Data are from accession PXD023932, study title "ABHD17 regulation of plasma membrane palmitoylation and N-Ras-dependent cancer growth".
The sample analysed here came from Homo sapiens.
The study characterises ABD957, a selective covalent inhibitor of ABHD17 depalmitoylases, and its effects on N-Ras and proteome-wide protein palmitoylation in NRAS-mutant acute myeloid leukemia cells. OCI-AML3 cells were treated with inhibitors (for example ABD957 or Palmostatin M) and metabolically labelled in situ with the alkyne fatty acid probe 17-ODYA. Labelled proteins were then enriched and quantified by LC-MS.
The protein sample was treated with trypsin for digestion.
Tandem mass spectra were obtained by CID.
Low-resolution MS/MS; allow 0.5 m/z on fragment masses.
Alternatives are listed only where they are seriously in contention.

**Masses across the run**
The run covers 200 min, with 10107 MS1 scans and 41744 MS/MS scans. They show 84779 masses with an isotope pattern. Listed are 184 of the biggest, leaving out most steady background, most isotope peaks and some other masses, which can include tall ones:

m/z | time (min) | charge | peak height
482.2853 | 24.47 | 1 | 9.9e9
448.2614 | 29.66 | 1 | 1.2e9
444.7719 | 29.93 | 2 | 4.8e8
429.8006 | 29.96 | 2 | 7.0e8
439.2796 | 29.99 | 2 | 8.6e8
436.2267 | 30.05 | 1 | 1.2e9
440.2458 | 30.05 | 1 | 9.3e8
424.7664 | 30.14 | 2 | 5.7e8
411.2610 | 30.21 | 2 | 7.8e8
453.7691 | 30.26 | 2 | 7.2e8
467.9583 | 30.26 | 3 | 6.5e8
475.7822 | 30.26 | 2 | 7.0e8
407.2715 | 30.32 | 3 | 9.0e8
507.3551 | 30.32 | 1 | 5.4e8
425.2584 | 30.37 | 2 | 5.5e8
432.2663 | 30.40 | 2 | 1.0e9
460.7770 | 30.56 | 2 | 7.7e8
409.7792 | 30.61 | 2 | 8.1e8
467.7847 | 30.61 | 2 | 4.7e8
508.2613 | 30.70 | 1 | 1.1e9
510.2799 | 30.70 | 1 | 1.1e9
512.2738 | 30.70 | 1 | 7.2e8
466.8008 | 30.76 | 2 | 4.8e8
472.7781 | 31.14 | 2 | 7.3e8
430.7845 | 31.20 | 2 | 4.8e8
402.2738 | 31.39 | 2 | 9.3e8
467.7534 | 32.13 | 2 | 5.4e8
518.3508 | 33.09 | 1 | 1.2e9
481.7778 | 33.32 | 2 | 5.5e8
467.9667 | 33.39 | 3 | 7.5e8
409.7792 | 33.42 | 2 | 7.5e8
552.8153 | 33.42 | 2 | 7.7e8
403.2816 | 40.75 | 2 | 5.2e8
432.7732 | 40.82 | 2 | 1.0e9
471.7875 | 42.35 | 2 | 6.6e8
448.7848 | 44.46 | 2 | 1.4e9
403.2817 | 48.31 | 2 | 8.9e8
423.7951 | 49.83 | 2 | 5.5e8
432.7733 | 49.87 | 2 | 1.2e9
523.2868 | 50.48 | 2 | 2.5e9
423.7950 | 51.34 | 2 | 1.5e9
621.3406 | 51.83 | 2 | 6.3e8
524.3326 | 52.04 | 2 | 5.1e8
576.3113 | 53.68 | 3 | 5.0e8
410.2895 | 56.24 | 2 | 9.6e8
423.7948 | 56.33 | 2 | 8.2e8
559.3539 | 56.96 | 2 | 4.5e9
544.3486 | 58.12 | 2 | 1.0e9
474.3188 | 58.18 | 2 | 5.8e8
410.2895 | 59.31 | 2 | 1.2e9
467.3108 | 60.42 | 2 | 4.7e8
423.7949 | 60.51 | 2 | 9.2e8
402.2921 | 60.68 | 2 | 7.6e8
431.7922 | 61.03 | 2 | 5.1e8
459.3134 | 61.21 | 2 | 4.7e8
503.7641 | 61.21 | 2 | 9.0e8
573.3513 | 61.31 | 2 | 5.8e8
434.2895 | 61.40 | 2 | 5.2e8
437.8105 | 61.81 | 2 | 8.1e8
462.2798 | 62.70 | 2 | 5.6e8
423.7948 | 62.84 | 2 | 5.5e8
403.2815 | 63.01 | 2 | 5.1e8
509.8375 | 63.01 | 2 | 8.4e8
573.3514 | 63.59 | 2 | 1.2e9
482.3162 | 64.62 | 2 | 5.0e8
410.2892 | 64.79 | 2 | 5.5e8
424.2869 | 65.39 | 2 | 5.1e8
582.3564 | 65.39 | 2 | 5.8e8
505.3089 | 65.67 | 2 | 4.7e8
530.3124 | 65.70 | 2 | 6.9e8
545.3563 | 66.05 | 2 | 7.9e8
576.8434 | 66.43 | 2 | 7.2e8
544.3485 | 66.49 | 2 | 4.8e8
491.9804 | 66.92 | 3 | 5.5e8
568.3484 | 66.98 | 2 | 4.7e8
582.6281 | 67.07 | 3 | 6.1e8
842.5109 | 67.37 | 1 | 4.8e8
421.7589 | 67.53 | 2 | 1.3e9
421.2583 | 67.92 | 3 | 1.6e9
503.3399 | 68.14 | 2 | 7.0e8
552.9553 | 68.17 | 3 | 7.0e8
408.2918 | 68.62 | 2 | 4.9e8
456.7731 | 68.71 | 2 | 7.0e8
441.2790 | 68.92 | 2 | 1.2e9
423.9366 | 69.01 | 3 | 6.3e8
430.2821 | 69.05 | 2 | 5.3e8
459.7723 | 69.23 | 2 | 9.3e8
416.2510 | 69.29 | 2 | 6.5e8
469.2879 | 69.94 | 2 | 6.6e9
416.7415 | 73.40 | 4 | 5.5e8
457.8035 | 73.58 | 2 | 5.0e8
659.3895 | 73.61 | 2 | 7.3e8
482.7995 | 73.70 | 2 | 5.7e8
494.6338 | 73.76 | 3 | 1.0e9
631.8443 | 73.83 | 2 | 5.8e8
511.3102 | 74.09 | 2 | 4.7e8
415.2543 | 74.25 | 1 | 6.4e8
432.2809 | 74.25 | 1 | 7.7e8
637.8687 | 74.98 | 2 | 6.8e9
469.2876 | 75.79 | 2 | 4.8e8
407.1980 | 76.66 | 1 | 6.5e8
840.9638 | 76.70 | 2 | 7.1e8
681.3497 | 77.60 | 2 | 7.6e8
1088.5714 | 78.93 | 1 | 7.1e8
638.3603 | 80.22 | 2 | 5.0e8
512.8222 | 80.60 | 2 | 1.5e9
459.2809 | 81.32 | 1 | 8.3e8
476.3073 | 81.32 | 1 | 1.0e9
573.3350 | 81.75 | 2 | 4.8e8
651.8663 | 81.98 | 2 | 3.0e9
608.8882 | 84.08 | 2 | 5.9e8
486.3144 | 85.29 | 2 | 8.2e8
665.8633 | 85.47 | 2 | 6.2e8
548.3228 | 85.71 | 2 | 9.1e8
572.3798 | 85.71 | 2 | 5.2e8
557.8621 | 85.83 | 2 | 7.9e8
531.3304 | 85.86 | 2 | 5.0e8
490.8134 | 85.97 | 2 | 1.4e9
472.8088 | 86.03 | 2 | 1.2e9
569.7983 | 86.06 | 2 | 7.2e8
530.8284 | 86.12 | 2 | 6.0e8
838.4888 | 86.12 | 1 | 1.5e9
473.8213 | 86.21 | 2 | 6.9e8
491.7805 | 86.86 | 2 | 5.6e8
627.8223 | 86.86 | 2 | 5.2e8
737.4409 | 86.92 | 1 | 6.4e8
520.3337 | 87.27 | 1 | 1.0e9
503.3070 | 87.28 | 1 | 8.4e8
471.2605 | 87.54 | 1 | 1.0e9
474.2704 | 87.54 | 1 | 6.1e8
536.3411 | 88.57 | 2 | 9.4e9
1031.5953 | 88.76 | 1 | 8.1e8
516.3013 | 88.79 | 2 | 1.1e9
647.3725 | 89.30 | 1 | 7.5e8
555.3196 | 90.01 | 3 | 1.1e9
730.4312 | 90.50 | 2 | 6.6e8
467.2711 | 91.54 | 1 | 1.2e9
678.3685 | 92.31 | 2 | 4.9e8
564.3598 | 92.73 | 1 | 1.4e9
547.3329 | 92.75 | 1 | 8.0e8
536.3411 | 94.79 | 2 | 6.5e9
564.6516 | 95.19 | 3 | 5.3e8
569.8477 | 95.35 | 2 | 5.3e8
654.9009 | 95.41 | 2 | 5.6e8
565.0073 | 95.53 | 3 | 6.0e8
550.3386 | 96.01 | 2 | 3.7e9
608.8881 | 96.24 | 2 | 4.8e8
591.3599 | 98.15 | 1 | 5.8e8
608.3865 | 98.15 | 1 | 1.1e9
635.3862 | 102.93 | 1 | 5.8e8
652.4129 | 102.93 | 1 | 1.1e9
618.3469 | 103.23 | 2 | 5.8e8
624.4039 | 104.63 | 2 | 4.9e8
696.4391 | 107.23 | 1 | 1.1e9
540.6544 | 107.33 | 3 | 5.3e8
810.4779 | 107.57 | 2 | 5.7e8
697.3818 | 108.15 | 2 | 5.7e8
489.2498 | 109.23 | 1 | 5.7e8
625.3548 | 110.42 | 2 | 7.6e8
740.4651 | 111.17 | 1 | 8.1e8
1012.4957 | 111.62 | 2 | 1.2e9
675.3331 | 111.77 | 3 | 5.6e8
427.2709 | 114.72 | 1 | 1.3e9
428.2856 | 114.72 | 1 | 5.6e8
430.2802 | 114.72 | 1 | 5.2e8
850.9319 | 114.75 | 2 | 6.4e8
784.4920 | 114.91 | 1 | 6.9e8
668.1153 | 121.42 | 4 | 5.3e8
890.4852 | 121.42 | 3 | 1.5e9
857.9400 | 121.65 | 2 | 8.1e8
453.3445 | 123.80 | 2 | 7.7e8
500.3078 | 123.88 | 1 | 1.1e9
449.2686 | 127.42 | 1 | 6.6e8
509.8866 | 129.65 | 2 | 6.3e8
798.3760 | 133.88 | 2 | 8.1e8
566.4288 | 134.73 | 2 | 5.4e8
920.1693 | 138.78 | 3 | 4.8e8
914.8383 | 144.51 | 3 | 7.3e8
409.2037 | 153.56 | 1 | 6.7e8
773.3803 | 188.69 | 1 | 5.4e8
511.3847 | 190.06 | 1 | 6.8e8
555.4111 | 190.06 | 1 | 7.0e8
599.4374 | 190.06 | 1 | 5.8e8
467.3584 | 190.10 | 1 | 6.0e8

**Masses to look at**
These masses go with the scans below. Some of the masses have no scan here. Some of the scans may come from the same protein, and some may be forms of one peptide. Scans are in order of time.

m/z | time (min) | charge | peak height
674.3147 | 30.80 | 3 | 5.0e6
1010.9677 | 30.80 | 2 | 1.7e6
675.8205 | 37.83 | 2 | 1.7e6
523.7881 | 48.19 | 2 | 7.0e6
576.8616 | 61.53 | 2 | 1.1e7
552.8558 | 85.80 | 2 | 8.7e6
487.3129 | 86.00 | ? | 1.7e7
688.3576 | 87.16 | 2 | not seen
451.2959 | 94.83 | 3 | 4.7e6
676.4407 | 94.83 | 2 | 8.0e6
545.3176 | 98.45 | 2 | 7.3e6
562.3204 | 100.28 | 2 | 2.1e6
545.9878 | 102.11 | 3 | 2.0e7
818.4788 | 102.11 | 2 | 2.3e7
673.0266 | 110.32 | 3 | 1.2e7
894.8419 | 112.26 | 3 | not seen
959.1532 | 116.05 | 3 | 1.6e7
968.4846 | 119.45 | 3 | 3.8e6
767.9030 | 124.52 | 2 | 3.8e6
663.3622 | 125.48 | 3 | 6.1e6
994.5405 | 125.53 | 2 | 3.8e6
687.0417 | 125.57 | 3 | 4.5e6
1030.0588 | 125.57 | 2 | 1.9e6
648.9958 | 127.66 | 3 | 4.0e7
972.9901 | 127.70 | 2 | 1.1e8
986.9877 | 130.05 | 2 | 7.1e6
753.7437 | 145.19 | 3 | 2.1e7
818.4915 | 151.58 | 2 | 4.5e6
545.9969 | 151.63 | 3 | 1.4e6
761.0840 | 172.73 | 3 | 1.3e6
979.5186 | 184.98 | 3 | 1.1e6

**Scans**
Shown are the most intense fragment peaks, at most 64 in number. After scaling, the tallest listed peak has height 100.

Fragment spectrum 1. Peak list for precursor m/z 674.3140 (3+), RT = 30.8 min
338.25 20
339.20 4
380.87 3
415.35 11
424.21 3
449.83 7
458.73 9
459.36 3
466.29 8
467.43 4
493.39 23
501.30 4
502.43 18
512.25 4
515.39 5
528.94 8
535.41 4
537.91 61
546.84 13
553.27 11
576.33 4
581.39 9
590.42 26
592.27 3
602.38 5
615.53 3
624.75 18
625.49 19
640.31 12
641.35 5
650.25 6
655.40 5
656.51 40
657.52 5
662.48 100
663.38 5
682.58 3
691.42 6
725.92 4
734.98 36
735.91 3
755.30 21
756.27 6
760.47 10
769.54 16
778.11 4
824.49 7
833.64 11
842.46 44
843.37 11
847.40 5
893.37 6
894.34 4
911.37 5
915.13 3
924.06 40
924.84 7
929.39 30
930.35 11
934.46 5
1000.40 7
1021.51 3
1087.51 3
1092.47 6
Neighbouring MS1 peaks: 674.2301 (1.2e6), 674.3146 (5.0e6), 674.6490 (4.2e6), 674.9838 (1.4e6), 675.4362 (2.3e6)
Suggested sequence: [TMT6plex]-AAETASSSSASSDSSQYR
Confidence: high
From: Phospholipid phosphatase-related protein type 3 (PLPPR3, Q6T4P5)
What each peak is: y2 338.25, y3 466.29, b3 501.30, b9-H2O^2+ 502.43, b10-H2O^2+ 537.91, b10^2+ 546.84, y4 553.27, b11-H2O^2+ 581.39, b11^2+ 590.42, b4 602.38, b12-H2O^2+ 624.75, y5 640.31, y5 isotope 641.35, b5-H2O 655.40, b13^2+ 691.42, b14^2+ 734.98, y6 755.30, y6 isotope 756.27, b6 760.47, b15-H2O^2+ 769.54, b16-H2O^2+ 833.64, y7 or b16^2+ 842.46, b7 847.40, y8-H2O 911.37, b17^2+ 924.06, y8 929.39, y8 isotope 930.35, b8 934.46, y9 1000.40, b9 1021.51, y10 1087.51, b10 1092.47

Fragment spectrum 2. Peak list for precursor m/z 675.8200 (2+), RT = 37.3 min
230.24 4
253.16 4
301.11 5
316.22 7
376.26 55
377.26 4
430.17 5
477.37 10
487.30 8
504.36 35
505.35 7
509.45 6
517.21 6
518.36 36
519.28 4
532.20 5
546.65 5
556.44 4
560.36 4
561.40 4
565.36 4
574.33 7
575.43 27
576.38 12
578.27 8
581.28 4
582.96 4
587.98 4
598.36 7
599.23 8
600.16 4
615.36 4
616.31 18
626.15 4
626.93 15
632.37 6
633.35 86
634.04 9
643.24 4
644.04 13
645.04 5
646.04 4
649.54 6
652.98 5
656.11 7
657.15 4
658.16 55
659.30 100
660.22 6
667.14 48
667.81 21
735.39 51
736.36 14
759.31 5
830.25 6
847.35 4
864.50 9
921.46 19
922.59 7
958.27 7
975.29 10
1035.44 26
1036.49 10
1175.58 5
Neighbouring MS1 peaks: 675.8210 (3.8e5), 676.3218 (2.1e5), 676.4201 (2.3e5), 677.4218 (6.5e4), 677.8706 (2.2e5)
Suggested sequence: WENGEC[Carbamidomethyl]AQK[TMT6plex]
Confidence: high
From: Beta-lactoglobulin (LGB, P02754, Bos taurus), a common contaminant
What each peak is: b2 316.22, y1 376.26, y1 isotope 377.26, b3 430.17, b4 or y2-NH3 487.30, y2 504.36, y2 isotope 505.35, y7^2+ 518.36, y3 575.43, y3 isotope 576.38, y8^2+ 582.96, b5-H2O 598.36, b5-NH3 599.23, b5 616.31, parent-H2O^2+ 667.14, y4 735.39, y4 isotope 736.36, b6-NH3 759.31, b7-NH3 830.25, b7 847.35, y5 864.50, y6 921.46, y6 isotope 922.59, b8-NH3 958.27, b8 975.29, y7 1035.44, y7 isotope 1036.49

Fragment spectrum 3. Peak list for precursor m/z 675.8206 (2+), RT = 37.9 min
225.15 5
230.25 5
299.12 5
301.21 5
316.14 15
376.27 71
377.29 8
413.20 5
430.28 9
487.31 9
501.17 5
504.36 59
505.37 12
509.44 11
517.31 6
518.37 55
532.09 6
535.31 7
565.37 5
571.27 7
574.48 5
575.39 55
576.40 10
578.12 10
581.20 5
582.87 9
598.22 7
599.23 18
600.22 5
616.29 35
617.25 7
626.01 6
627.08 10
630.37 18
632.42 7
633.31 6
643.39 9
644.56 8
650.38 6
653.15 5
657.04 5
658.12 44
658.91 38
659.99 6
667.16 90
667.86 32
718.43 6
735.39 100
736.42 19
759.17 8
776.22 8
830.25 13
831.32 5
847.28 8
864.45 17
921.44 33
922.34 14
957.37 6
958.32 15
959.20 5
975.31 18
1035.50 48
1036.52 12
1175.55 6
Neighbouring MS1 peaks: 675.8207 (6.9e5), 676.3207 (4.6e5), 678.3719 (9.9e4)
Same precursor as scan 2. Recurring here: scan 2's y2, y3, y4, y5, y6, y7, y7^2+ and y8^2+.
Suggested sequence: WENGEC[Carbamidomethyl]AQK[TMT6plex]
Confidence: high
From: Beta-lactoglobulin (LGB, P02754, Bos taurus), a common contaminant
What each peak is: b2-NH3 299.12, b2 316.14, y1 376.27, y1 isotope 377.29, b3-NH3 413.20, b3 430.28, y2-NH3 or b4 487.31, y2 504.36, y2 isotope 505.37, y7-H2O^2+ 509.44, y7^2+ 518.37, y3 575.39, y3 isotope 576.40, y8^2+ 582.87, b5-H2O 598.22, b5-NH3 599.23, b5-NH3 isotope 600.22, b5 616.29, b5 isotope 617.25, parent-H2O^2+ 667.16, y4-NH3 718.43, y4 735.39, y4 isotope 736.42, b6-NH3 759.17, b6 776.22, b7-NH3 830.25, b7-NH3 isotope 831.32, b7 847.28, y5 864.45, y6 921.44, y6 isotope 922.34, b8-H2O 957.37, b8-NH3 958.32, b8-NH3 isotope 959.20, b8 975.31, y7 1035.50, y7 isotope 1036.52

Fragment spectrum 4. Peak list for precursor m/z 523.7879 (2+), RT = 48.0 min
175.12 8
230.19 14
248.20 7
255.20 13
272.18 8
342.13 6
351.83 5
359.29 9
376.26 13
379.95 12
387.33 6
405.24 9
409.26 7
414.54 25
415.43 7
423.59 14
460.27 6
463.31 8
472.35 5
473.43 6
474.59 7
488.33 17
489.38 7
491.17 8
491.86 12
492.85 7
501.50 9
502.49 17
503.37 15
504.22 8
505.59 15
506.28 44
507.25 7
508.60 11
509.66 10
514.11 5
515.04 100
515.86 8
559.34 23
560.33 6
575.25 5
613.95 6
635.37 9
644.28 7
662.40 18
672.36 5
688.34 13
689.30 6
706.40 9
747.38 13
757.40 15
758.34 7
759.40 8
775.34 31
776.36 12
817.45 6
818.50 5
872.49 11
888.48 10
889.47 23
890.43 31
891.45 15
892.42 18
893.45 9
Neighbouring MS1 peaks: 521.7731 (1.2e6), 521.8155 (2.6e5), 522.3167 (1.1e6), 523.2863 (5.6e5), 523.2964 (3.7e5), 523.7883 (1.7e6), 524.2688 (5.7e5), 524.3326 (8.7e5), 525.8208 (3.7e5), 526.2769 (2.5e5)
Suggested sequence: [TMT6plex]-EESSIPR
Confidence: fairly high
What each peak is: y1 175.12, y2-NH3 255.20, y2 272.18, b1 359.29, a2 460.27, y4 472.35, b2 488.33, b2 isotope 489.38, parent-H2O^2+ 515.04, y5 559.34, y5 isotope 560.33, b3 575.25, b4-H2O 644.28, b4 662.40, y6 688.34, y6 isotope 689.30, b5-H2O 757.40, b5-H2O isotope 758.34, b5 775.34, b5 isotope 776.36, b6 872.49

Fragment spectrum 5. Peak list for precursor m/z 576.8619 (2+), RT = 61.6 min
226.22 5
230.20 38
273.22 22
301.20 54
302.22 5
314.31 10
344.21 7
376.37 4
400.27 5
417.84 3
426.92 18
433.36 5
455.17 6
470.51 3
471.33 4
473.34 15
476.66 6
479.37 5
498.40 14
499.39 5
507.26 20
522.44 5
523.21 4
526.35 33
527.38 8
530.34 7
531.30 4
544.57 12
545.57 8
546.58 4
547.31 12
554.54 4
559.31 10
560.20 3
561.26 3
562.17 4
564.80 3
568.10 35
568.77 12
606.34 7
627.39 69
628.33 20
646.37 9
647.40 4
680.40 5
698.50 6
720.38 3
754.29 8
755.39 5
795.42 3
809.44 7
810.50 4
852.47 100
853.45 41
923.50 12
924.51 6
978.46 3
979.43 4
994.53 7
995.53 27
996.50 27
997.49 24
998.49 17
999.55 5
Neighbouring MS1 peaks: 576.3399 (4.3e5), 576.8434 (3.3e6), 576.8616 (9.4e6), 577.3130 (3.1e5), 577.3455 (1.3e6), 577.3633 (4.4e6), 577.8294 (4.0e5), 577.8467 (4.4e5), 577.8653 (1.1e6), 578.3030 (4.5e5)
Suggested sequence: [TMT6plex]-APGAPGPK[TMT6plex]
Confidence: high
From: Phospholipid phosphatase-related protein type 3 (PLPPR3, Q6T4P5) (or a close relative)
What each peak is: a1 273.22, b1 301.20, y4^2+ 314.31, y1 376.37, y7^2+ 426.92, y2 473.34, b4 526.35, b4 isotope 527.38, y3 530.34, parent-H2O^2+ 568.10, y4 627.39, y4 isotope 628.33, b6 680.40, y5 698.50, y7 852.47, y7 isotope 853.45

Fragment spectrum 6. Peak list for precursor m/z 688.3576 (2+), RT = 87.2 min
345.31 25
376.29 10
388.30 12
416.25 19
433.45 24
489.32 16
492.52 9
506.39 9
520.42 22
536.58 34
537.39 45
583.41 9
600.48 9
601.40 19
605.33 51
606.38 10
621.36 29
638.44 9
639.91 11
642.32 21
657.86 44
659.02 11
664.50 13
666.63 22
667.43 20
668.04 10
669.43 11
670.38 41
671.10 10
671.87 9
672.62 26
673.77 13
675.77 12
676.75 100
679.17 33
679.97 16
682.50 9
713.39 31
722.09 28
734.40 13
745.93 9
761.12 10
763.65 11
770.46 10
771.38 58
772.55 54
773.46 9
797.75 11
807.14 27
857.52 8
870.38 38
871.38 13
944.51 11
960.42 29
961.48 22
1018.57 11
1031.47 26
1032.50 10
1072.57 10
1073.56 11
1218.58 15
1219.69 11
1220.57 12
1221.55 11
Suggested sequence: [TMT6plex]-DAPEEVPSFR
Confidence: high
From: Proto-oncogene tyrosine-protein kinase receptor Ret (RET, P07949)
What each peak is: b1 345.31, a2 388.30, b2 416.25, y4 506.39, y5 605.33, y5 isotope 606.38, b4 642.32, parent-H2O^2+ 679.17, y6 734.40, b5 771.38, b6 870.38, b6 isotope 871.38, y8 960.42, y8 isotope 961.48, y9 1031.47, y9 isotope 1032.50

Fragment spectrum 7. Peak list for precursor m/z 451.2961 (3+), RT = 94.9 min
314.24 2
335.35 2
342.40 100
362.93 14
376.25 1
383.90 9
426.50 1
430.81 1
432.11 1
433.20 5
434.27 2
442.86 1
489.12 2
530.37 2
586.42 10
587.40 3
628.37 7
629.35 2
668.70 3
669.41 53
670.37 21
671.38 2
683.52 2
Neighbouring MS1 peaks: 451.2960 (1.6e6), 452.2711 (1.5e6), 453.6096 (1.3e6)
Suggested sequence: [TMT6plex]-AVTPAPPIK[TMT6plex]
Confidence: high
From: NADH dehydrogenase [ubiquinone] 1 alpha subcomplex subunit 7 (NDUFA7, O95182)
What each peak is: b5^2+ 335.35, y4^2+ 342.40, b6^2+ 383.90, y3 586.42, y3 isotope 587.40, b5 669.41, b5 isotope 670.37, y4 683.52

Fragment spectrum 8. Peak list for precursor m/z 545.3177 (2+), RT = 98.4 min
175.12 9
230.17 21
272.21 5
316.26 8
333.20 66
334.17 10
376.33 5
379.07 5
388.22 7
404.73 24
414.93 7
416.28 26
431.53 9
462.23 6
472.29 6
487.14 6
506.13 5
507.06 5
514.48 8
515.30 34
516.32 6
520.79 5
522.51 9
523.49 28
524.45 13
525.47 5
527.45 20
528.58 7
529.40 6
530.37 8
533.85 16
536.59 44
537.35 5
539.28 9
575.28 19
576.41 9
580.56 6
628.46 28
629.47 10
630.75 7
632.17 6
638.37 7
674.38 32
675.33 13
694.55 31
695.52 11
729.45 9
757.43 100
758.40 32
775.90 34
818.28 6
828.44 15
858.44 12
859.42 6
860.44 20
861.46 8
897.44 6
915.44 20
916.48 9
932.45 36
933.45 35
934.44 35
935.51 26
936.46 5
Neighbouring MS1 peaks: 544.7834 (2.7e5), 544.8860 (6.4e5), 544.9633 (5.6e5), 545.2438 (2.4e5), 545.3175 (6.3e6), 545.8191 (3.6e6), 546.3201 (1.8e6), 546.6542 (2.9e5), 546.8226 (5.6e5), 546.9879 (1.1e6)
Suggested sequence: [TMT6plex]-WVLETGR
Confidence: high
From: Nuclear pore membrane glycoprotein 210 (NUP210, Q8TEM1)
What each peak is: y1 175.12, y3 333.20, a1 388.22, b1 416.28, y4 462.23, b2 515.30, b2 isotope 516.32, parent-H2O^2+ 536.59, y5 575.28, y5 isotope 576.41, b3 628.46, b3 isotope 629.47, y6 674.38, y6 isotope 675.33, a4 729.45, b4 757.43, b4 isotope 758.40, b5 858.44, b5 isotope 859.42, b6-H2O 897.44, b6 915.44, b6 isotope 916.48

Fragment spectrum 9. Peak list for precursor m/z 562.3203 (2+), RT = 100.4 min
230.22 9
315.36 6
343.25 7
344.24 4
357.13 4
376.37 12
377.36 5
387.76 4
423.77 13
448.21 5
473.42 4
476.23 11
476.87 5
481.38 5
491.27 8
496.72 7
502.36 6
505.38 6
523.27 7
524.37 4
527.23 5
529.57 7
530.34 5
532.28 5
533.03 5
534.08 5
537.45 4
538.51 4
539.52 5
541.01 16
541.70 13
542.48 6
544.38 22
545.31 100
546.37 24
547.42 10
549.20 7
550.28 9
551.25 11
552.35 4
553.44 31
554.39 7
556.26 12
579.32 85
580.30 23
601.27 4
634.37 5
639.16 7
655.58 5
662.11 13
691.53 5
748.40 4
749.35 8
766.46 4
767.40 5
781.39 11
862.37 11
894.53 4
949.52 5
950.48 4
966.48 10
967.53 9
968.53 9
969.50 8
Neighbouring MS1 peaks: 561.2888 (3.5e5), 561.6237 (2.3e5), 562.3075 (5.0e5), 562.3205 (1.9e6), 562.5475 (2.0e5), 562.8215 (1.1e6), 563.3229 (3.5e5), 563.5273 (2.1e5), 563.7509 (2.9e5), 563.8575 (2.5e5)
Suggested sequence: [TMT6plex]-ISDFGLSR
Confidence: fairly high
From: Proto-oncogene tyrosine-protein kinase receptor Ret (RET, P07949)
What each peak is: b1 343.25, y3-H2O 357.13, b3-H2O 527.23, b3 545.31, b3 isotope 546.37, parent-H2O^2+ 553.44, y5 579.32, y5 isotope 580.30, b5 749.35, y7 781.39, b6 862.37, b7 949.52, b7 isotope 950.48

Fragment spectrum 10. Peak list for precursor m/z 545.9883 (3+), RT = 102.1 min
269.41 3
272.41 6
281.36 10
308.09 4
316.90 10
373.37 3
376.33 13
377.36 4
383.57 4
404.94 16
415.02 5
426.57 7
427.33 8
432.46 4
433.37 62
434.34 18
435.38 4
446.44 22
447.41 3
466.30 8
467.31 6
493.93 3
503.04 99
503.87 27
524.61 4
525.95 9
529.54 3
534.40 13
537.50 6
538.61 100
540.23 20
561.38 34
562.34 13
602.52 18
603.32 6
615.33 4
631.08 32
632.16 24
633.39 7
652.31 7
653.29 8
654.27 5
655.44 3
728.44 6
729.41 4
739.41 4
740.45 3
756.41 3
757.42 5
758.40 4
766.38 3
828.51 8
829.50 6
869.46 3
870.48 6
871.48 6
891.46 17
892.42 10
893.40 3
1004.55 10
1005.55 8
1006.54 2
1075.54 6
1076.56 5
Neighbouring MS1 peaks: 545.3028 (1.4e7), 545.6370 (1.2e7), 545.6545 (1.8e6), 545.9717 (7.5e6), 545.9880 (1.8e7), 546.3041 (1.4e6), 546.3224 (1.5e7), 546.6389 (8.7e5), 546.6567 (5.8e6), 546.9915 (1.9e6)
Suggested sequence: [TMT6plex]-QLQEYLAQGK[TMT6plex]
Confidence: high
From: Vesicle transport protein SFT2C (SFT2D3, Q587I9)
What each peak is: y3^2+ 281.36, y4^2+ 316.90, y5^2+ 373.37, y1 376.33, y1 isotope 377.36, y2 433.37, y2 isotope 434.34, b5^2+ 446.44, b6^2+ 503.04, b7^2+ 538.61, parent-H2O^3+ 540.23, y3 561.38, y3 isotope 562.34, b8^2+ 602.52, y4-NH3 615.33, b9^2+ 631.08, b4 728.44, b5 891.46, b5 isotope 892.42, b6 1004.55, b6 isotope 1005.55, b7 1075.54, b7 isotope 1076.56

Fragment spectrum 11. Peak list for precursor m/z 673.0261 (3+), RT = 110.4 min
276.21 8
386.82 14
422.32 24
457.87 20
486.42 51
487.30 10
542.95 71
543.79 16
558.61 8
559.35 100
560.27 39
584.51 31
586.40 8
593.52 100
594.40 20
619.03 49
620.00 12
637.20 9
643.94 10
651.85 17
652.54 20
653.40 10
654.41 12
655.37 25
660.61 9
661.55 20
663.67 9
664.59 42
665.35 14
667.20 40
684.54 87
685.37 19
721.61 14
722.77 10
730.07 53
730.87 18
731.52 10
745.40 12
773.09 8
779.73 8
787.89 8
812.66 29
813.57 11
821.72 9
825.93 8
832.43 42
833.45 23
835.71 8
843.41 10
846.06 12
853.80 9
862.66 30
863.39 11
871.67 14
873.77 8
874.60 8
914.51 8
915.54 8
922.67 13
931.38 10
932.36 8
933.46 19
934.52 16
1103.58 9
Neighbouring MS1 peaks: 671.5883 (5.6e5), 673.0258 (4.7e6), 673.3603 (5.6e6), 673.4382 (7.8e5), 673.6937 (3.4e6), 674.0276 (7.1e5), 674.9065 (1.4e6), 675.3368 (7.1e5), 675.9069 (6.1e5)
Suggested sequence: [TMT6plex]-SPAESAAAGLTC[Carbamidomethyl]LPSVTR
Confidence: fairly high
From: Vesicle transport protein SFT2C (SFT2D3, Q587I9)
What each peak is: y2 276.21, b9^2+ 486.42, b10^2+ 542.95, y5 559.35, y5 isotope 560.27, b11-H2O^2+ 584.51, a4 586.40, b11^2+ 593.52, y6-H2O 654.41, y6-NH3 655.37, b12-H2O^2+ 664.59, parent-H2O^3+ 667.20, b13^2+ 730.07, y7 832.43, y7 isotope 833.45, b7 843.41, b16-H2O^2+ 862.66, b16^2+ 871.67, b8 914.51, y8 933.46, y10 1103.58

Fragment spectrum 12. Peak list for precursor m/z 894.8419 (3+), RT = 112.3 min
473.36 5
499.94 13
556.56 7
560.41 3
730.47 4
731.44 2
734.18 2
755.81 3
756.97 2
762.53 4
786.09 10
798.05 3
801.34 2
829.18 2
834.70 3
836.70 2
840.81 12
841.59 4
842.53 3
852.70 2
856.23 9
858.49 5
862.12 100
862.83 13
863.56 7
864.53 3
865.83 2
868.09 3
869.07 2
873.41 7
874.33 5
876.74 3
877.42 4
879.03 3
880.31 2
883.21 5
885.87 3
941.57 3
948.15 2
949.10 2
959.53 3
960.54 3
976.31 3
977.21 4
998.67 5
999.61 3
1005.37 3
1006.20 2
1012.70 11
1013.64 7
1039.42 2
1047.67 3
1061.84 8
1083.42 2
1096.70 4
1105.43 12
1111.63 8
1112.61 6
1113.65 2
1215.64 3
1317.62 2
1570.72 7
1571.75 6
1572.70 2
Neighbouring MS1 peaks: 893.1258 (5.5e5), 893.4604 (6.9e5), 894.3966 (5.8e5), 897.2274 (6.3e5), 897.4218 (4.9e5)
Suggested sequence: [TMT6plex]-AGPPPLVHIPEEGAQTGAGLSPK[TMT6plex] via the M+1 peak
Confidence: high
From: Phospholipid phosphatase-related protein type 3 (PLPPR3, Q6T4P5)
What each peak is: y2 473.36, b8^2+ 499.94, y3 560.41, y5 730.47, y5 isotope 731.44, y14^2+ 786.09, b14^2+ 798.05, y7 858.49, b15^2+ 862.12, y8 959.53, y17^2+ 960.54, b8 998.67, b8 isotope 999.61, b20^2+ 1061.84, b21^2+ or y20-H2O^2+ 1105.43, b9 1111.63, b9 isotope 1112.61, y11 1215.64, y14 1570.72, y14 isotope 1571.75

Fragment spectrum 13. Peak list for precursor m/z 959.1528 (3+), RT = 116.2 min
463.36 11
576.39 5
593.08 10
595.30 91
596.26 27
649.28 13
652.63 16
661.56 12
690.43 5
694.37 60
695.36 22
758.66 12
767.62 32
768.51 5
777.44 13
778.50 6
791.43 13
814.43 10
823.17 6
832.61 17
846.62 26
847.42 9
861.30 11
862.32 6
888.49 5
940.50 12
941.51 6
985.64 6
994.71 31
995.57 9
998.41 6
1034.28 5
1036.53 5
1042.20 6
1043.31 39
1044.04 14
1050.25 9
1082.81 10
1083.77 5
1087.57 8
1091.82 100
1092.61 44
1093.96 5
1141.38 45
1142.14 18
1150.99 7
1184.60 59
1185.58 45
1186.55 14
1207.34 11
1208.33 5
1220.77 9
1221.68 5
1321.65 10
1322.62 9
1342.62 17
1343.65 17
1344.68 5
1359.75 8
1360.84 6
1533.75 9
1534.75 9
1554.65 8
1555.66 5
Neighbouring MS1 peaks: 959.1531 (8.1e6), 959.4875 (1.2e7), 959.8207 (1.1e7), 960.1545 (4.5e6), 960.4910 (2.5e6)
Suggested sequence: [TMT6plex]-SYDVPPPPMEPDHPFYSNISK[TMT6plex]
Confidence: high
From: Phosphoglycerate mutase 1 (PGAM1, P18669) (or a close relative)
What each peak is: y2 463.36, y3 576.39, b3 595.30, b3 isotope 596.26, y9^2+ 661.56, y4 690.43, b4 694.37, b4 isotope 695.36, y11^2+ 767.62, y5 777.44, y5 isotope 778.50, b5 791.43, b13^2+ 846.62, b6 888.49, y6 940.50, y6 isotope 941.51, y15^2+ 994.71, y16^2+ 1043.31, b16^2+ 1050.25, y7 1087.57, y17^2+ 1091.82, b17^2+ 1093.96, y18^2+ 1141.38, b18^2+ 1150.99, y8 1184.60, y8 isotope 1185.58, b19^2+ 1207.34, y9 1321.65, y9 isotope 1322.62, b10 1342.62, b10 isotope 1343.65, y11 1533.75, y11 isotope 1534.75, b12 1554.65, b12 isotope 1555.66

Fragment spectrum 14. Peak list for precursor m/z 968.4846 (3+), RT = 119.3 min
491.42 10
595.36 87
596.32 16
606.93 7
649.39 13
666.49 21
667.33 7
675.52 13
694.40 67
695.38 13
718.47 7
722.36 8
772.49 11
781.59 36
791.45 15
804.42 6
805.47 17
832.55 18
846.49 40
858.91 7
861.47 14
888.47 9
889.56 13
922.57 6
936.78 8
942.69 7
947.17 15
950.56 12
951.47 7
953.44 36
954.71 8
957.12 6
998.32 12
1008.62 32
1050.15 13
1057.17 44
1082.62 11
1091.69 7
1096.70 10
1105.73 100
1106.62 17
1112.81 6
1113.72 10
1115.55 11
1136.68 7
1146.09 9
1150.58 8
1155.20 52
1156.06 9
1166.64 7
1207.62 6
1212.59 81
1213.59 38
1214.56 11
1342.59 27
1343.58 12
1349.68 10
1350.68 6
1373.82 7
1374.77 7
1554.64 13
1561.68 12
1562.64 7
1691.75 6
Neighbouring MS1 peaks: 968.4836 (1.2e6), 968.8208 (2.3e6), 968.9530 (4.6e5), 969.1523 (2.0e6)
Relative to scan 13, the neutral mass is about 28.00 Da heavier. The peaks in common include that scan's b3, b4, b5, b6, b10, b12, b16^2+ and b18^2+. Shifted by that mass: that scan's y2 to 491.42, y4 to 718.47, y5 to 805.47, y7 to 1115.55, y8 to 1212.59.
Suggested sequence: [TMT6plex]-SYDVPPPPMEPDHPFYSNIS[Formyl]K[TMT6plex]
Confidence: fairly high
From: Phosphoglycerate mutase 1 (PGAM1, P18669) (or a close relative)
What each peak is: y2 491.42, b3 595.36, b3 isotope 596.32, y8^2+ 606.93, y9^2+ 675.52, b4 694.40, b4 isotope 695.38, y4 718.47, y11-H2O^2+ 772.49, y11^2+ 781.59, b5 791.45, y5 805.47, b6 888.47, y6-H2O 950.56, y15^2+ 1008.62, b16^2+ 1050.15, y16^2+ 1057.17, b8 1082.62, y17-H2O^2+ 1096.70, y17^2+ 1105.73, y7 1115.55, y18-H2O^2+ 1146.09, b18^2+ 1150.58, y18^2+ 1155.20, y8 1212.59, b10 1342.59, b10 isotope 1343.58, y9 1349.68, y9 isotope 1350.68, b12 1554.64, y11 1561.68, y11 isotope 1562.64, b13 1691.75

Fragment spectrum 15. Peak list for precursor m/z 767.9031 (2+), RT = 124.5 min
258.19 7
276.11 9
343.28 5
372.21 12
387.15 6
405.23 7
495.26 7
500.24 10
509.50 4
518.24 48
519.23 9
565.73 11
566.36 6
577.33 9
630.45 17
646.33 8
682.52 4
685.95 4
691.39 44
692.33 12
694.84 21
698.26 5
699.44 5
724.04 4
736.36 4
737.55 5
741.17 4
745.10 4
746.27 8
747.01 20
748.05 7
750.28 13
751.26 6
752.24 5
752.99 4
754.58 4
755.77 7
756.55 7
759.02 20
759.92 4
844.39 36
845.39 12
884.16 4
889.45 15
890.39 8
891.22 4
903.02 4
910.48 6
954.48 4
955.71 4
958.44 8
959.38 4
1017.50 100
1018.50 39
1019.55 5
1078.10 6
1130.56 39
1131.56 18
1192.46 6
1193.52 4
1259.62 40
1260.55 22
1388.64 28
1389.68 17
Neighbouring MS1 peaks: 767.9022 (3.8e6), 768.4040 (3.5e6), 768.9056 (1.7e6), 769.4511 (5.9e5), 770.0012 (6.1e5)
Suggested sequence: [TMT6plex]-LSFNPTQLEEQ
Confidence: high
From: Beta-lactoglobulin (LGB, P02754, Bos taurus), a common contaminant
What each peak is: y2 276.11, b1 343.28, y3-H2O 387.15, y3 405.23, y4-H2O 500.24, y4 518.24, y4 isotope 519.23, b3 577.33, y5 646.33, b4 691.39, b4 isotope 692.33, parent-H2O^2+ 759.02, y7 844.39, y7 isotope 845.39, b6 889.45, b6 isotope 890.39, y8 958.44, y8 isotope 959.38, b7 1017.50, b7 isotope 1018.50, b8 1130.56, b8 isotope 1131.56, y10 1192.46, y10 isotope 1193.52, b9 1259.62, b9 isotope 1260.55, b10 1388.64, b10 isotope 1389.68

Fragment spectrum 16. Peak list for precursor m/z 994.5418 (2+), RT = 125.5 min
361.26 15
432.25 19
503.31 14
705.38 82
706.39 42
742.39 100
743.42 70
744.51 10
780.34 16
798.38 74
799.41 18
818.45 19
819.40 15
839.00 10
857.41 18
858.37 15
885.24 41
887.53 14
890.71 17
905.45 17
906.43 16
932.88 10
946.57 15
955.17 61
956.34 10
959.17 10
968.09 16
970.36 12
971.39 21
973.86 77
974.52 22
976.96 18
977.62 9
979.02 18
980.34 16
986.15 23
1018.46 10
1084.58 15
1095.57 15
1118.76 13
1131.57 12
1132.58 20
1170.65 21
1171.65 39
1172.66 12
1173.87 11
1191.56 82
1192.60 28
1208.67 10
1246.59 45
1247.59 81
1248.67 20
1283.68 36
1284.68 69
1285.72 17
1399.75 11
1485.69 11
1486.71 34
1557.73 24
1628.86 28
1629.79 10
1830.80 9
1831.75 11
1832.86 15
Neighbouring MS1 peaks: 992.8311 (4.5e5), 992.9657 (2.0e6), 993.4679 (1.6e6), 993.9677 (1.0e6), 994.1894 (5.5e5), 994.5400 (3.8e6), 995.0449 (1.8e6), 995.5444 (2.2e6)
Suggested sequence: [TMT6plex]-MAASDISLLDAQSAPLR
Confidence: high
From: Beta-lactoglobulin (LGB, P02754, Bos taurus), a common contaminant
What each peak is: b1 361.26, b2 432.25, b3 503.31, b5 705.38, b5 isotope 706.39, y7 742.39, b6 818.45, y8 857.41, b7-H2O 887.53, b7 905.45, b8 1018.46, b9 1131.57, y11 1170.65, b10 1246.59, y12 1283.68, y14 1485.69

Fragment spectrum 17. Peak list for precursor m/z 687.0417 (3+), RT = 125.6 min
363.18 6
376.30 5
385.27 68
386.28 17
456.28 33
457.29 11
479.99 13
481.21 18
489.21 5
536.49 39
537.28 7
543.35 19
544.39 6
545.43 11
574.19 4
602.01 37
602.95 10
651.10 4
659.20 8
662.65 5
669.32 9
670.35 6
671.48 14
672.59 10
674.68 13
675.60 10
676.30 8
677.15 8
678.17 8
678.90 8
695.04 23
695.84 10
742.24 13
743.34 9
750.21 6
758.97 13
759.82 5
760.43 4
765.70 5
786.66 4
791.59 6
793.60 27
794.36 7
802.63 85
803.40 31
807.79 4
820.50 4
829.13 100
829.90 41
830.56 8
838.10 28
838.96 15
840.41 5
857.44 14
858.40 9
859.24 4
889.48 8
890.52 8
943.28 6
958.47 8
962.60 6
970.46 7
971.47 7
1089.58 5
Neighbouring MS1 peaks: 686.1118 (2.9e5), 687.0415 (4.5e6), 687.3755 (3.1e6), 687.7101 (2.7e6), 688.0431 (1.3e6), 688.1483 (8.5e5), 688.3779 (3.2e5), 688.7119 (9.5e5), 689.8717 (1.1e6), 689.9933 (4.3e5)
Compared with scan 16, the neutral mass is about 71.03 Da heavier. Recurring here: scan 16's y8. Moved by the same mass: scan 16's b3 to 574.19 (b4 here), b6 to 889.48 (b7 here), b8 to 1089.58 (b9 here).
Suggested sequence: [TMT6plex]-AMAASDISLLDAQSAPLR
Confidence: high
From: Beta-lactoglobulin (LGB, P02754, Bos taurus), a common contaminant
What each peak is: y3 385.27, y3 isotope 386.28, y4 456.28, y4 isotope 457.29, b9-H2O^2+ 536.49, y5 543.35, y5 isotope 544.39, b9^2+ 545.43, b4 574.19, b10^2+ 602.01, y6 671.48, b12^2+ 695.04, b13^2+ 758.97, b14-H2O^2+ 793.60, b14^2+ 802.63, b15-H2O^2+ 829.13, b15^2+ 838.10, y8-NH3 840.41, y8 857.44, y8 isotope 858.40, b7 889.48, b8-H2O 958.47, y9 970.46, b9 1089.58

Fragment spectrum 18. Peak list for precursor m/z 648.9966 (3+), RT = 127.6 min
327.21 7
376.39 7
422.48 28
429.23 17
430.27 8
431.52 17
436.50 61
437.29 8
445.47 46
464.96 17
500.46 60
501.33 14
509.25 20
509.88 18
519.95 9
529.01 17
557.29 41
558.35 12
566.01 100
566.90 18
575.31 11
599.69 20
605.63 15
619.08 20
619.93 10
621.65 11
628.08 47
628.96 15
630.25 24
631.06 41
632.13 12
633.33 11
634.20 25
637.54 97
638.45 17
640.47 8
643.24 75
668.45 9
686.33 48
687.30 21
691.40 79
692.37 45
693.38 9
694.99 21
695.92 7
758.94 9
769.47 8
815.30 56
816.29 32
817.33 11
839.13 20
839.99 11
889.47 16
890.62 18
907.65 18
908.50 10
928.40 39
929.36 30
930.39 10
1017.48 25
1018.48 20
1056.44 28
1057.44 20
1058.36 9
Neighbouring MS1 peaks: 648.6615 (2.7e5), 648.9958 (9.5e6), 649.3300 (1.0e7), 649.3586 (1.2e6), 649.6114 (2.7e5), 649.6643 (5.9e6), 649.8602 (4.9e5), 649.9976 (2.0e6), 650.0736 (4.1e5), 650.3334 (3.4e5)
Against scan 15, the neutral mass is about 410.18 Da heavier. Recurring here: scan 15's b4, b6 and b7. Moved by the same mass: scan 15's y2 to 686.33 (y5 here), y3 to 815.30 (y6 here), y4 to 928.40 (y7 here), y5 to 1056.44 (y8 here).
Suggested sequence: [TMT6plex]-LSFNPTQLEEQC[Carbamidomethyl]HI
Confidence: high
From: Beta-lactoglobulin (LGB, P02754, Bos taurus), a common contaminant
What each peak is: y3 429.23, y7^2+ 464.96, b7-H2O^2+ 500.46, b7^2+ 509.25, y8^2+ 529.01, y4 557.29, y4 isotope 558.35, b8^2+ 566.01, y10^2+ 628.08, b9^2+ 630.25, parent-H2O^3+ 643.24, y5 686.33, y5 isotope 687.30, b4 691.40, b4 isotope 692.37, b10^2+ 694.99, y6 815.30, y6 isotope 816.29, b12^2+ 839.13, b6 889.47, b13^2+ 907.65, y7 928.40, y7 isotope 929.36, b7 1017.48, b7 isotope 1018.48, y8 1056.44, y8 isotope 1057.44

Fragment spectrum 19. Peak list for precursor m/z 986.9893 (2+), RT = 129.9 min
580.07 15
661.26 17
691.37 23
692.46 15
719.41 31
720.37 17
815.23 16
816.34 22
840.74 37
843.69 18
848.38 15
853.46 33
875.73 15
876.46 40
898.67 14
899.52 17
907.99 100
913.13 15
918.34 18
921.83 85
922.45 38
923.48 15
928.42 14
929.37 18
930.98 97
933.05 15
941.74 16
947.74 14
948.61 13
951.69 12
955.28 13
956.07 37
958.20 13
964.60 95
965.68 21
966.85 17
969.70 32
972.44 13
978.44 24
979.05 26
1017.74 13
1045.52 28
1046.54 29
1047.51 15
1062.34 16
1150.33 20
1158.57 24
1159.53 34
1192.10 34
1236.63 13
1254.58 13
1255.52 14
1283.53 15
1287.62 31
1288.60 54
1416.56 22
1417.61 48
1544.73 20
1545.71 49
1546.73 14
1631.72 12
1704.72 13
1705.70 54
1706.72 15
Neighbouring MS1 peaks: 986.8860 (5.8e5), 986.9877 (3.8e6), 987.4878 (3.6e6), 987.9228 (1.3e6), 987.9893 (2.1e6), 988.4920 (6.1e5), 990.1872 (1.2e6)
Against scan 18, the neutral mass is about 28.00 Da heavier. The peaks in common include that scan's y6 and y7. Shifted by that mass: that scan's b4 to 719.41, b7 to 1045.52.
Suggested sequence: [TMT6plex]-LS[Formyl]FNPTQLEEQC[Carbamidomethyl]HI
Confidence: fairly high
From: Beta-lactoglobulin (LGB, P02754, Bos taurus), a common contaminant
What each peak is: a4 691.37, b4 719.41, b4 isotope 720.37, y6 815.23, b5 816.34, b6-H2O 899.52, y7 928.42, b7 1045.52, b8 1158.57, y10 1254.58, b9 1287.62, b10 1416.56, b11 1544.73, b12 1704.72

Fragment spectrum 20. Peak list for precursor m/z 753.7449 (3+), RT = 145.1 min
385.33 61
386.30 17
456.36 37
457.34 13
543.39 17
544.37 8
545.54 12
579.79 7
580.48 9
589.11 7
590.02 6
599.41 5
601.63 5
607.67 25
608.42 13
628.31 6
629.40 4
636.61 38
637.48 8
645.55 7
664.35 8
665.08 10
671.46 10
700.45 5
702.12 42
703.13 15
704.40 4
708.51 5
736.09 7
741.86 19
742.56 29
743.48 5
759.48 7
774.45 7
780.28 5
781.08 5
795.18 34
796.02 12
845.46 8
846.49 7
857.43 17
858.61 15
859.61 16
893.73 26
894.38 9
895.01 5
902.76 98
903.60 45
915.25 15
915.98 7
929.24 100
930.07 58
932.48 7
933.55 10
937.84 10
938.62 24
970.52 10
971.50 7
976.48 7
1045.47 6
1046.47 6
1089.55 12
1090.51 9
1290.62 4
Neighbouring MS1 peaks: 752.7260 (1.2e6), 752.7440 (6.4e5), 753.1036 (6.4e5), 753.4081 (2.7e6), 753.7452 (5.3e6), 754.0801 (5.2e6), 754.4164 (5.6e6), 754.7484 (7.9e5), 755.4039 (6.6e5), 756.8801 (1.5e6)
Compared with scan 17, the neutral mass is about 200.11 Da heavier. Recurring here: scan 17's y3, y4, y5, y6, y8 and y9. Moved by the same mass, divided by the ion's charge: that scan's b4 to 774.45 (b6 here), b7 to 1089.55 (b9 here), b9^2+ to 645.55 (b11^2+ here), b10^2+ to 702.12 (b12^2+ here), b12^2+ to 795.18 (b14^2+ here).
Suggested sequence: [TMT6plex]-SLAMAASDISLLDAQSAPLR
Confidence: high
From: Beta-lactoglobulin (LGB, P02754, Bos taurus), a common contaminant
What each peak is: y3 385.33, y3 isotope 386.30, y4 456.36, y4 isotope 457.34, y5 543.39, y5 isotope 544.37, b9^2+ 545.54, b10^2+ 589.11, b11-H2O^2+ 636.61, b11^2+ 645.55, y6 671.46, b12^2+ 702.12, y7 742.56, b13^2+ 759.48, b6 774.45, b14^2+ 795.18, y8 857.43, b16-H2O^2+ 893.73, b16^2+ 902.76, b17-H2O^2+ 929.24, y9 970.52, y9 isotope 971.50, b8 976.48, b9 1089.55, b9 isotope 1090.51

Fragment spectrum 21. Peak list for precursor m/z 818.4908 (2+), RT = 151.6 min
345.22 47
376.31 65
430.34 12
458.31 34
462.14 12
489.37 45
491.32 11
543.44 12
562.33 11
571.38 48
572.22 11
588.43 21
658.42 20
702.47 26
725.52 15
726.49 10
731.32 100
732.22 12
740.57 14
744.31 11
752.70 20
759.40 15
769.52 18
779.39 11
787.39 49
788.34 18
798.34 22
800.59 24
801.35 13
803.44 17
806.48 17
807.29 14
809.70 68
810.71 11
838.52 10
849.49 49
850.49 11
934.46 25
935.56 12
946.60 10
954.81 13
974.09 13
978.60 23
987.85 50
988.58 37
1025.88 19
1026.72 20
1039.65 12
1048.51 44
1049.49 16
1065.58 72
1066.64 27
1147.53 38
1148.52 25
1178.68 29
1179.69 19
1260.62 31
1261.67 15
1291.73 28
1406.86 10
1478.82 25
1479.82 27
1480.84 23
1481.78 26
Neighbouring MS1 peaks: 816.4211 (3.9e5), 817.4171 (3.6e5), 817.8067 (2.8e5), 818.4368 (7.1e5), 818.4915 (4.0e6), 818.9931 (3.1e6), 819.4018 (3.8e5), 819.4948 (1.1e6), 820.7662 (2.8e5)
Suggested sequence: [TMT6plex]-DLLSEFNVLK[TMT6plex]
Confidence: high
From: Proto-oncogene tyrosine-protein kinase receptor Ret (RET, P07949)
What each peak is: b1 345.22, y1 376.31, a2 430.34, b2 458.31, y2 489.37, a3 543.44, b3 571.38, b3 isotope 572.22, y3 588.43, b4 658.42, y4 702.47, a5 759.40, b5 787.39, b5 isotope 788.34, parent-H2O^2+ 809.70, y5 849.49, y5 isotope 850.49, b6 934.46, b6 isotope 935.56, y6 978.60, b7 1048.51, b7 isotope 1049.49, y7 1065.58, y7 isotope 1066.64, b8 1147.53, b8 isotope 1148.52, y8 1178.68, y8 isotope 1179.69, b9 1260.62, b9 isotope 1261.67, y9 1291.73

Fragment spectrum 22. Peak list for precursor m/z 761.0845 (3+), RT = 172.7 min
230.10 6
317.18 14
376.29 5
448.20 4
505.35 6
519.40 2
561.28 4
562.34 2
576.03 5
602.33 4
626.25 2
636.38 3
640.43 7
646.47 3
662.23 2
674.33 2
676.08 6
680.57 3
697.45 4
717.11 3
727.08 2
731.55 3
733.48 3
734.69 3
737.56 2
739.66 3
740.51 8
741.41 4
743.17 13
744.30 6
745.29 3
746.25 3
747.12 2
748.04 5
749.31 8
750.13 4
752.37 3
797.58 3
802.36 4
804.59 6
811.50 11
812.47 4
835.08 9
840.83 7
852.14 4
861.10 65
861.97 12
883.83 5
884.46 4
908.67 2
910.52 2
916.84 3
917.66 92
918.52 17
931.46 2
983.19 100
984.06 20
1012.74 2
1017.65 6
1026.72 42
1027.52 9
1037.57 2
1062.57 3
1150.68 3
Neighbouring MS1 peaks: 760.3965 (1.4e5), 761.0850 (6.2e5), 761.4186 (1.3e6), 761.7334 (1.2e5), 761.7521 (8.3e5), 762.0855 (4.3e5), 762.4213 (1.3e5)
Suggested sequence: [TMT6plex]-LQLLNPEIEAEQILMSPN
Confidence: fairly high
From: Nuclear pore membrane glycoprotein 210 (NUP210, Q8TEM1)
What each peak is: y2 230.10, y3 317.18, y4 448.20, y5 561.28, y6 674.33, b4 697.45, y7 802.36, b5 811.50, b5 isotope 812.47, b13^2+ 861.10, b14^2+ 917.66, y8 931.46, b15^2+ 983.19, b16^2+ 1026.72, b7 1037.57, b8 1150.68

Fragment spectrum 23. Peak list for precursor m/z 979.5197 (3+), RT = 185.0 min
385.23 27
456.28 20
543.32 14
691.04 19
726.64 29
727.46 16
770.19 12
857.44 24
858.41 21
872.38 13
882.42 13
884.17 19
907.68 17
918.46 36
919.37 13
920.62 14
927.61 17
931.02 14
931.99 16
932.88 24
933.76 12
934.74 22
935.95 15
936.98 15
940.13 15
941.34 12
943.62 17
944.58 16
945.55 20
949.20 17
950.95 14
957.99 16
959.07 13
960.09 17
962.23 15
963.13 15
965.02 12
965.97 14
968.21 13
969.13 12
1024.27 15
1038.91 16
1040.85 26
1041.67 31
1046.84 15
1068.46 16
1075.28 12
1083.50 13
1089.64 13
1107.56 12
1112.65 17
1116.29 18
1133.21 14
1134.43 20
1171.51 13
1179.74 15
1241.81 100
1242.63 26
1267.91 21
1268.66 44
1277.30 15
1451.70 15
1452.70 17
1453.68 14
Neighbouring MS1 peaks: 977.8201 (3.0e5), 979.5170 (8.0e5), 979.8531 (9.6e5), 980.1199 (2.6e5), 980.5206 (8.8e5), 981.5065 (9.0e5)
Against scan 20, the neutral mass is about 677.32 Da heavier. Recurring here: that scan's y3, y4, y5 and y8. Shifted by that mass, divided by the ion's charge: that scan's b6 to 1451.70 (b12 here), b9^2+ to 884.17 (b15^2+ here), b10^2+ to 927.61 (b16^2+ here), b12^2+ to 1040.85 (b18^2+ here).
Suggested sequence: [TMT6plex]-VAGTWYSLAMAASDISLLDAQSAPLR
Confidence: fairly high
From: Beta-lactoglobulin (LGB, P02754, Bos taurus), a common contaminant
What each peak is: y3 385.23, y4 456.28, y5 543.32, y13-H2O^2+ or b11^2+ 691.04, b13^2+ or y15-H2O^2+ 770.19, y8 857.44, b15^2+ 884.17, b16-H2O^2+ 918.46, b16^2+ 927.61, b18^2+ 1040.85, y10 1083.50, b8 1107.56, y24^2+ 1268.66, b12 1451.70

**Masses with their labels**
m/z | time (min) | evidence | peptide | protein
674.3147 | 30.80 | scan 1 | [TMT6plex]-AAETASSSSASSDSSQYR | PLPPR3
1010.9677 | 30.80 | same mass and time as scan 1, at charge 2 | [TMT6plex]-AAETASSSSASSDSSQYR | PLPPR3
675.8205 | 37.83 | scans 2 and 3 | WENGEC[Carbamidomethyl]AQK[TMT6plex] | LGB of Bos taurus, a contaminant
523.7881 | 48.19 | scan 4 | [TMT6plex]-EESSIPR | -
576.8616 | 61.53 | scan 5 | [TMT6plex]-APGAPGPK[TMT6plex] | PLPPR3 (or a close relative)
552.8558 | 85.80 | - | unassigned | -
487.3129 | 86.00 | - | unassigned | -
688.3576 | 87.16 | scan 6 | [TMT6plex]-DAPEEVPSFR | RET
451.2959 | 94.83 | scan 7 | [TMT6plex]-AVTPAPPIK[TMT6plex] | NDUFA7
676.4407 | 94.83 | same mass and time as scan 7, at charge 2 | [TMT6plex]-AVTPAPPIK[TMT6plex] | NDUFA7
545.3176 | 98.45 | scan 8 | [TMT6plex]-WVLETGR | NUP210
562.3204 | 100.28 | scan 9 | [TMT6plex]-ISDFGLSR | RET
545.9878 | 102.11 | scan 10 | [TMT6plex]-QLQEYLAQGK[TMT6plex] | SFT2D3
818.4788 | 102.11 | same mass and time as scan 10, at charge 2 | [TMT6plex]-QLQEYLAQGK[TMT6plex] | SFT2D3
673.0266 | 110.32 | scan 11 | [TMT6plex]-SPAESAAAGLTC[Carbamidomethyl]LPSVTR | SFT2D3
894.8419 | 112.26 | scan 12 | [TMT6plex]-AGPPPLVHIPEEGAQTGAGLSPK[TMT6plex] via the M+1 peak | PLPPR3
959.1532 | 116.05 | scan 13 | [TMT6plex]-SYDVPPPPMEPDHPFYSNISK[TMT6plex] | PGAM1 (or a close relative)
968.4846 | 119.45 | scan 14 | [TMT6plex]-SYDVPPPPMEPDHPFYSNIS[Formyl]K[TMT6plex] | PGAM1 (or a close relative)
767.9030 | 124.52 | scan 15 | [TMT6plex]-LSFNPTQLEEQ | LGB of Bos taurus, a contaminant
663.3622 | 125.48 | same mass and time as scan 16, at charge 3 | [TMT6plex]-MAASDISLLDAQSAPLR | LGB of Bos taurus, a contaminant
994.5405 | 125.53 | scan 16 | [TMT6plex]-MAASDISLLDAQSAPLR | LGB of Bos taurus, a contaminant
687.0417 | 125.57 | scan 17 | [TMT6plex]-AMAASDISLLDAQSAPLR | LGB of Bos taurus, a contaminant
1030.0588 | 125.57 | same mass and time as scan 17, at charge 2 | [TMT6plex]-AMAASDISLLDAQSAPLR | LGB of Bos taurus, a contaminant
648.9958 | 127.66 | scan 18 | [TMT6plex]-LSFNPTQLEEQC[Carbamidomethyl]HI | LGB of Bos taurus, a contaminant
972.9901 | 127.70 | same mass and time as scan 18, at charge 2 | [TMT6plex]-LSFNPTQLEEQC[Carbamidomethyl]HI | LGB of Bos taurus, a contaminant
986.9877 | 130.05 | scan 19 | [TMT6plex]-LS[Formyl]FNPTQLEEQC[Carbamidomethyl]HI | LGB of Bos taurus, a contaminant
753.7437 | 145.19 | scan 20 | [TMT6plex]-SLAMAASDISLLDAQSAPLR | LGB of Bos taurus, a contaminant
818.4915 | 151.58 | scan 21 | [TMT6plex]-DLLSEFNVLK[TMT6plex] | RET
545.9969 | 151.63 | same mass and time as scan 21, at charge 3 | [TMT6plex]-DLLSEFNVLK[TMT6plex] | RET
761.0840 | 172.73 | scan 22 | [TMT6plex]-LQLLNPEIEAEQILMSPN | NUP210
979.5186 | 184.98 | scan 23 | [TMT6plex]-VAGTWYSLAMAASDISLLDAQSAPLR | LGB of Bos taurus, a contaminant

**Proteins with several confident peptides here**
- Scans 1, 5 and 12: 3 peptides of Phospholipid phosphatase-related protein type 3 (PLPPR3, Q6T4P5). These scans cover residues 488-510 and 545-570 of its 718 residues. 1 of the peptides could also come from a close relative.
- Scans 2, 3, 15, 16, 17, 18, 19, 20 and 23: 7 peptides of Beta-lactoglobulin (LGB, P02754, Bos taurus), a common contaminant. These scans cover residues 31-56, 77-85 and 165-178 of its 178 residues.
- Scans 6, 9 and 21: 3 peptides of Proto-oncogene tyrosine-protein kinase receptor Ret (RET, P07949). These scans cover residues 58-67, 771-780 and 890-897 of its 1114 residues.
- Scans 8 and 22: 2 peptides of Nuclear pore membrane glycoprotein 210 (NUP210, Q8TEM1). These scans cover residues 358-364 and 1286-1303 of its 1887 residues.
- Scans 10 and 11: 2 peptides of Vesicle transport protein SFT2C (SFT2D3, Q587I9). These scans cover residues 7-16 and 56-73 of its 215 residues.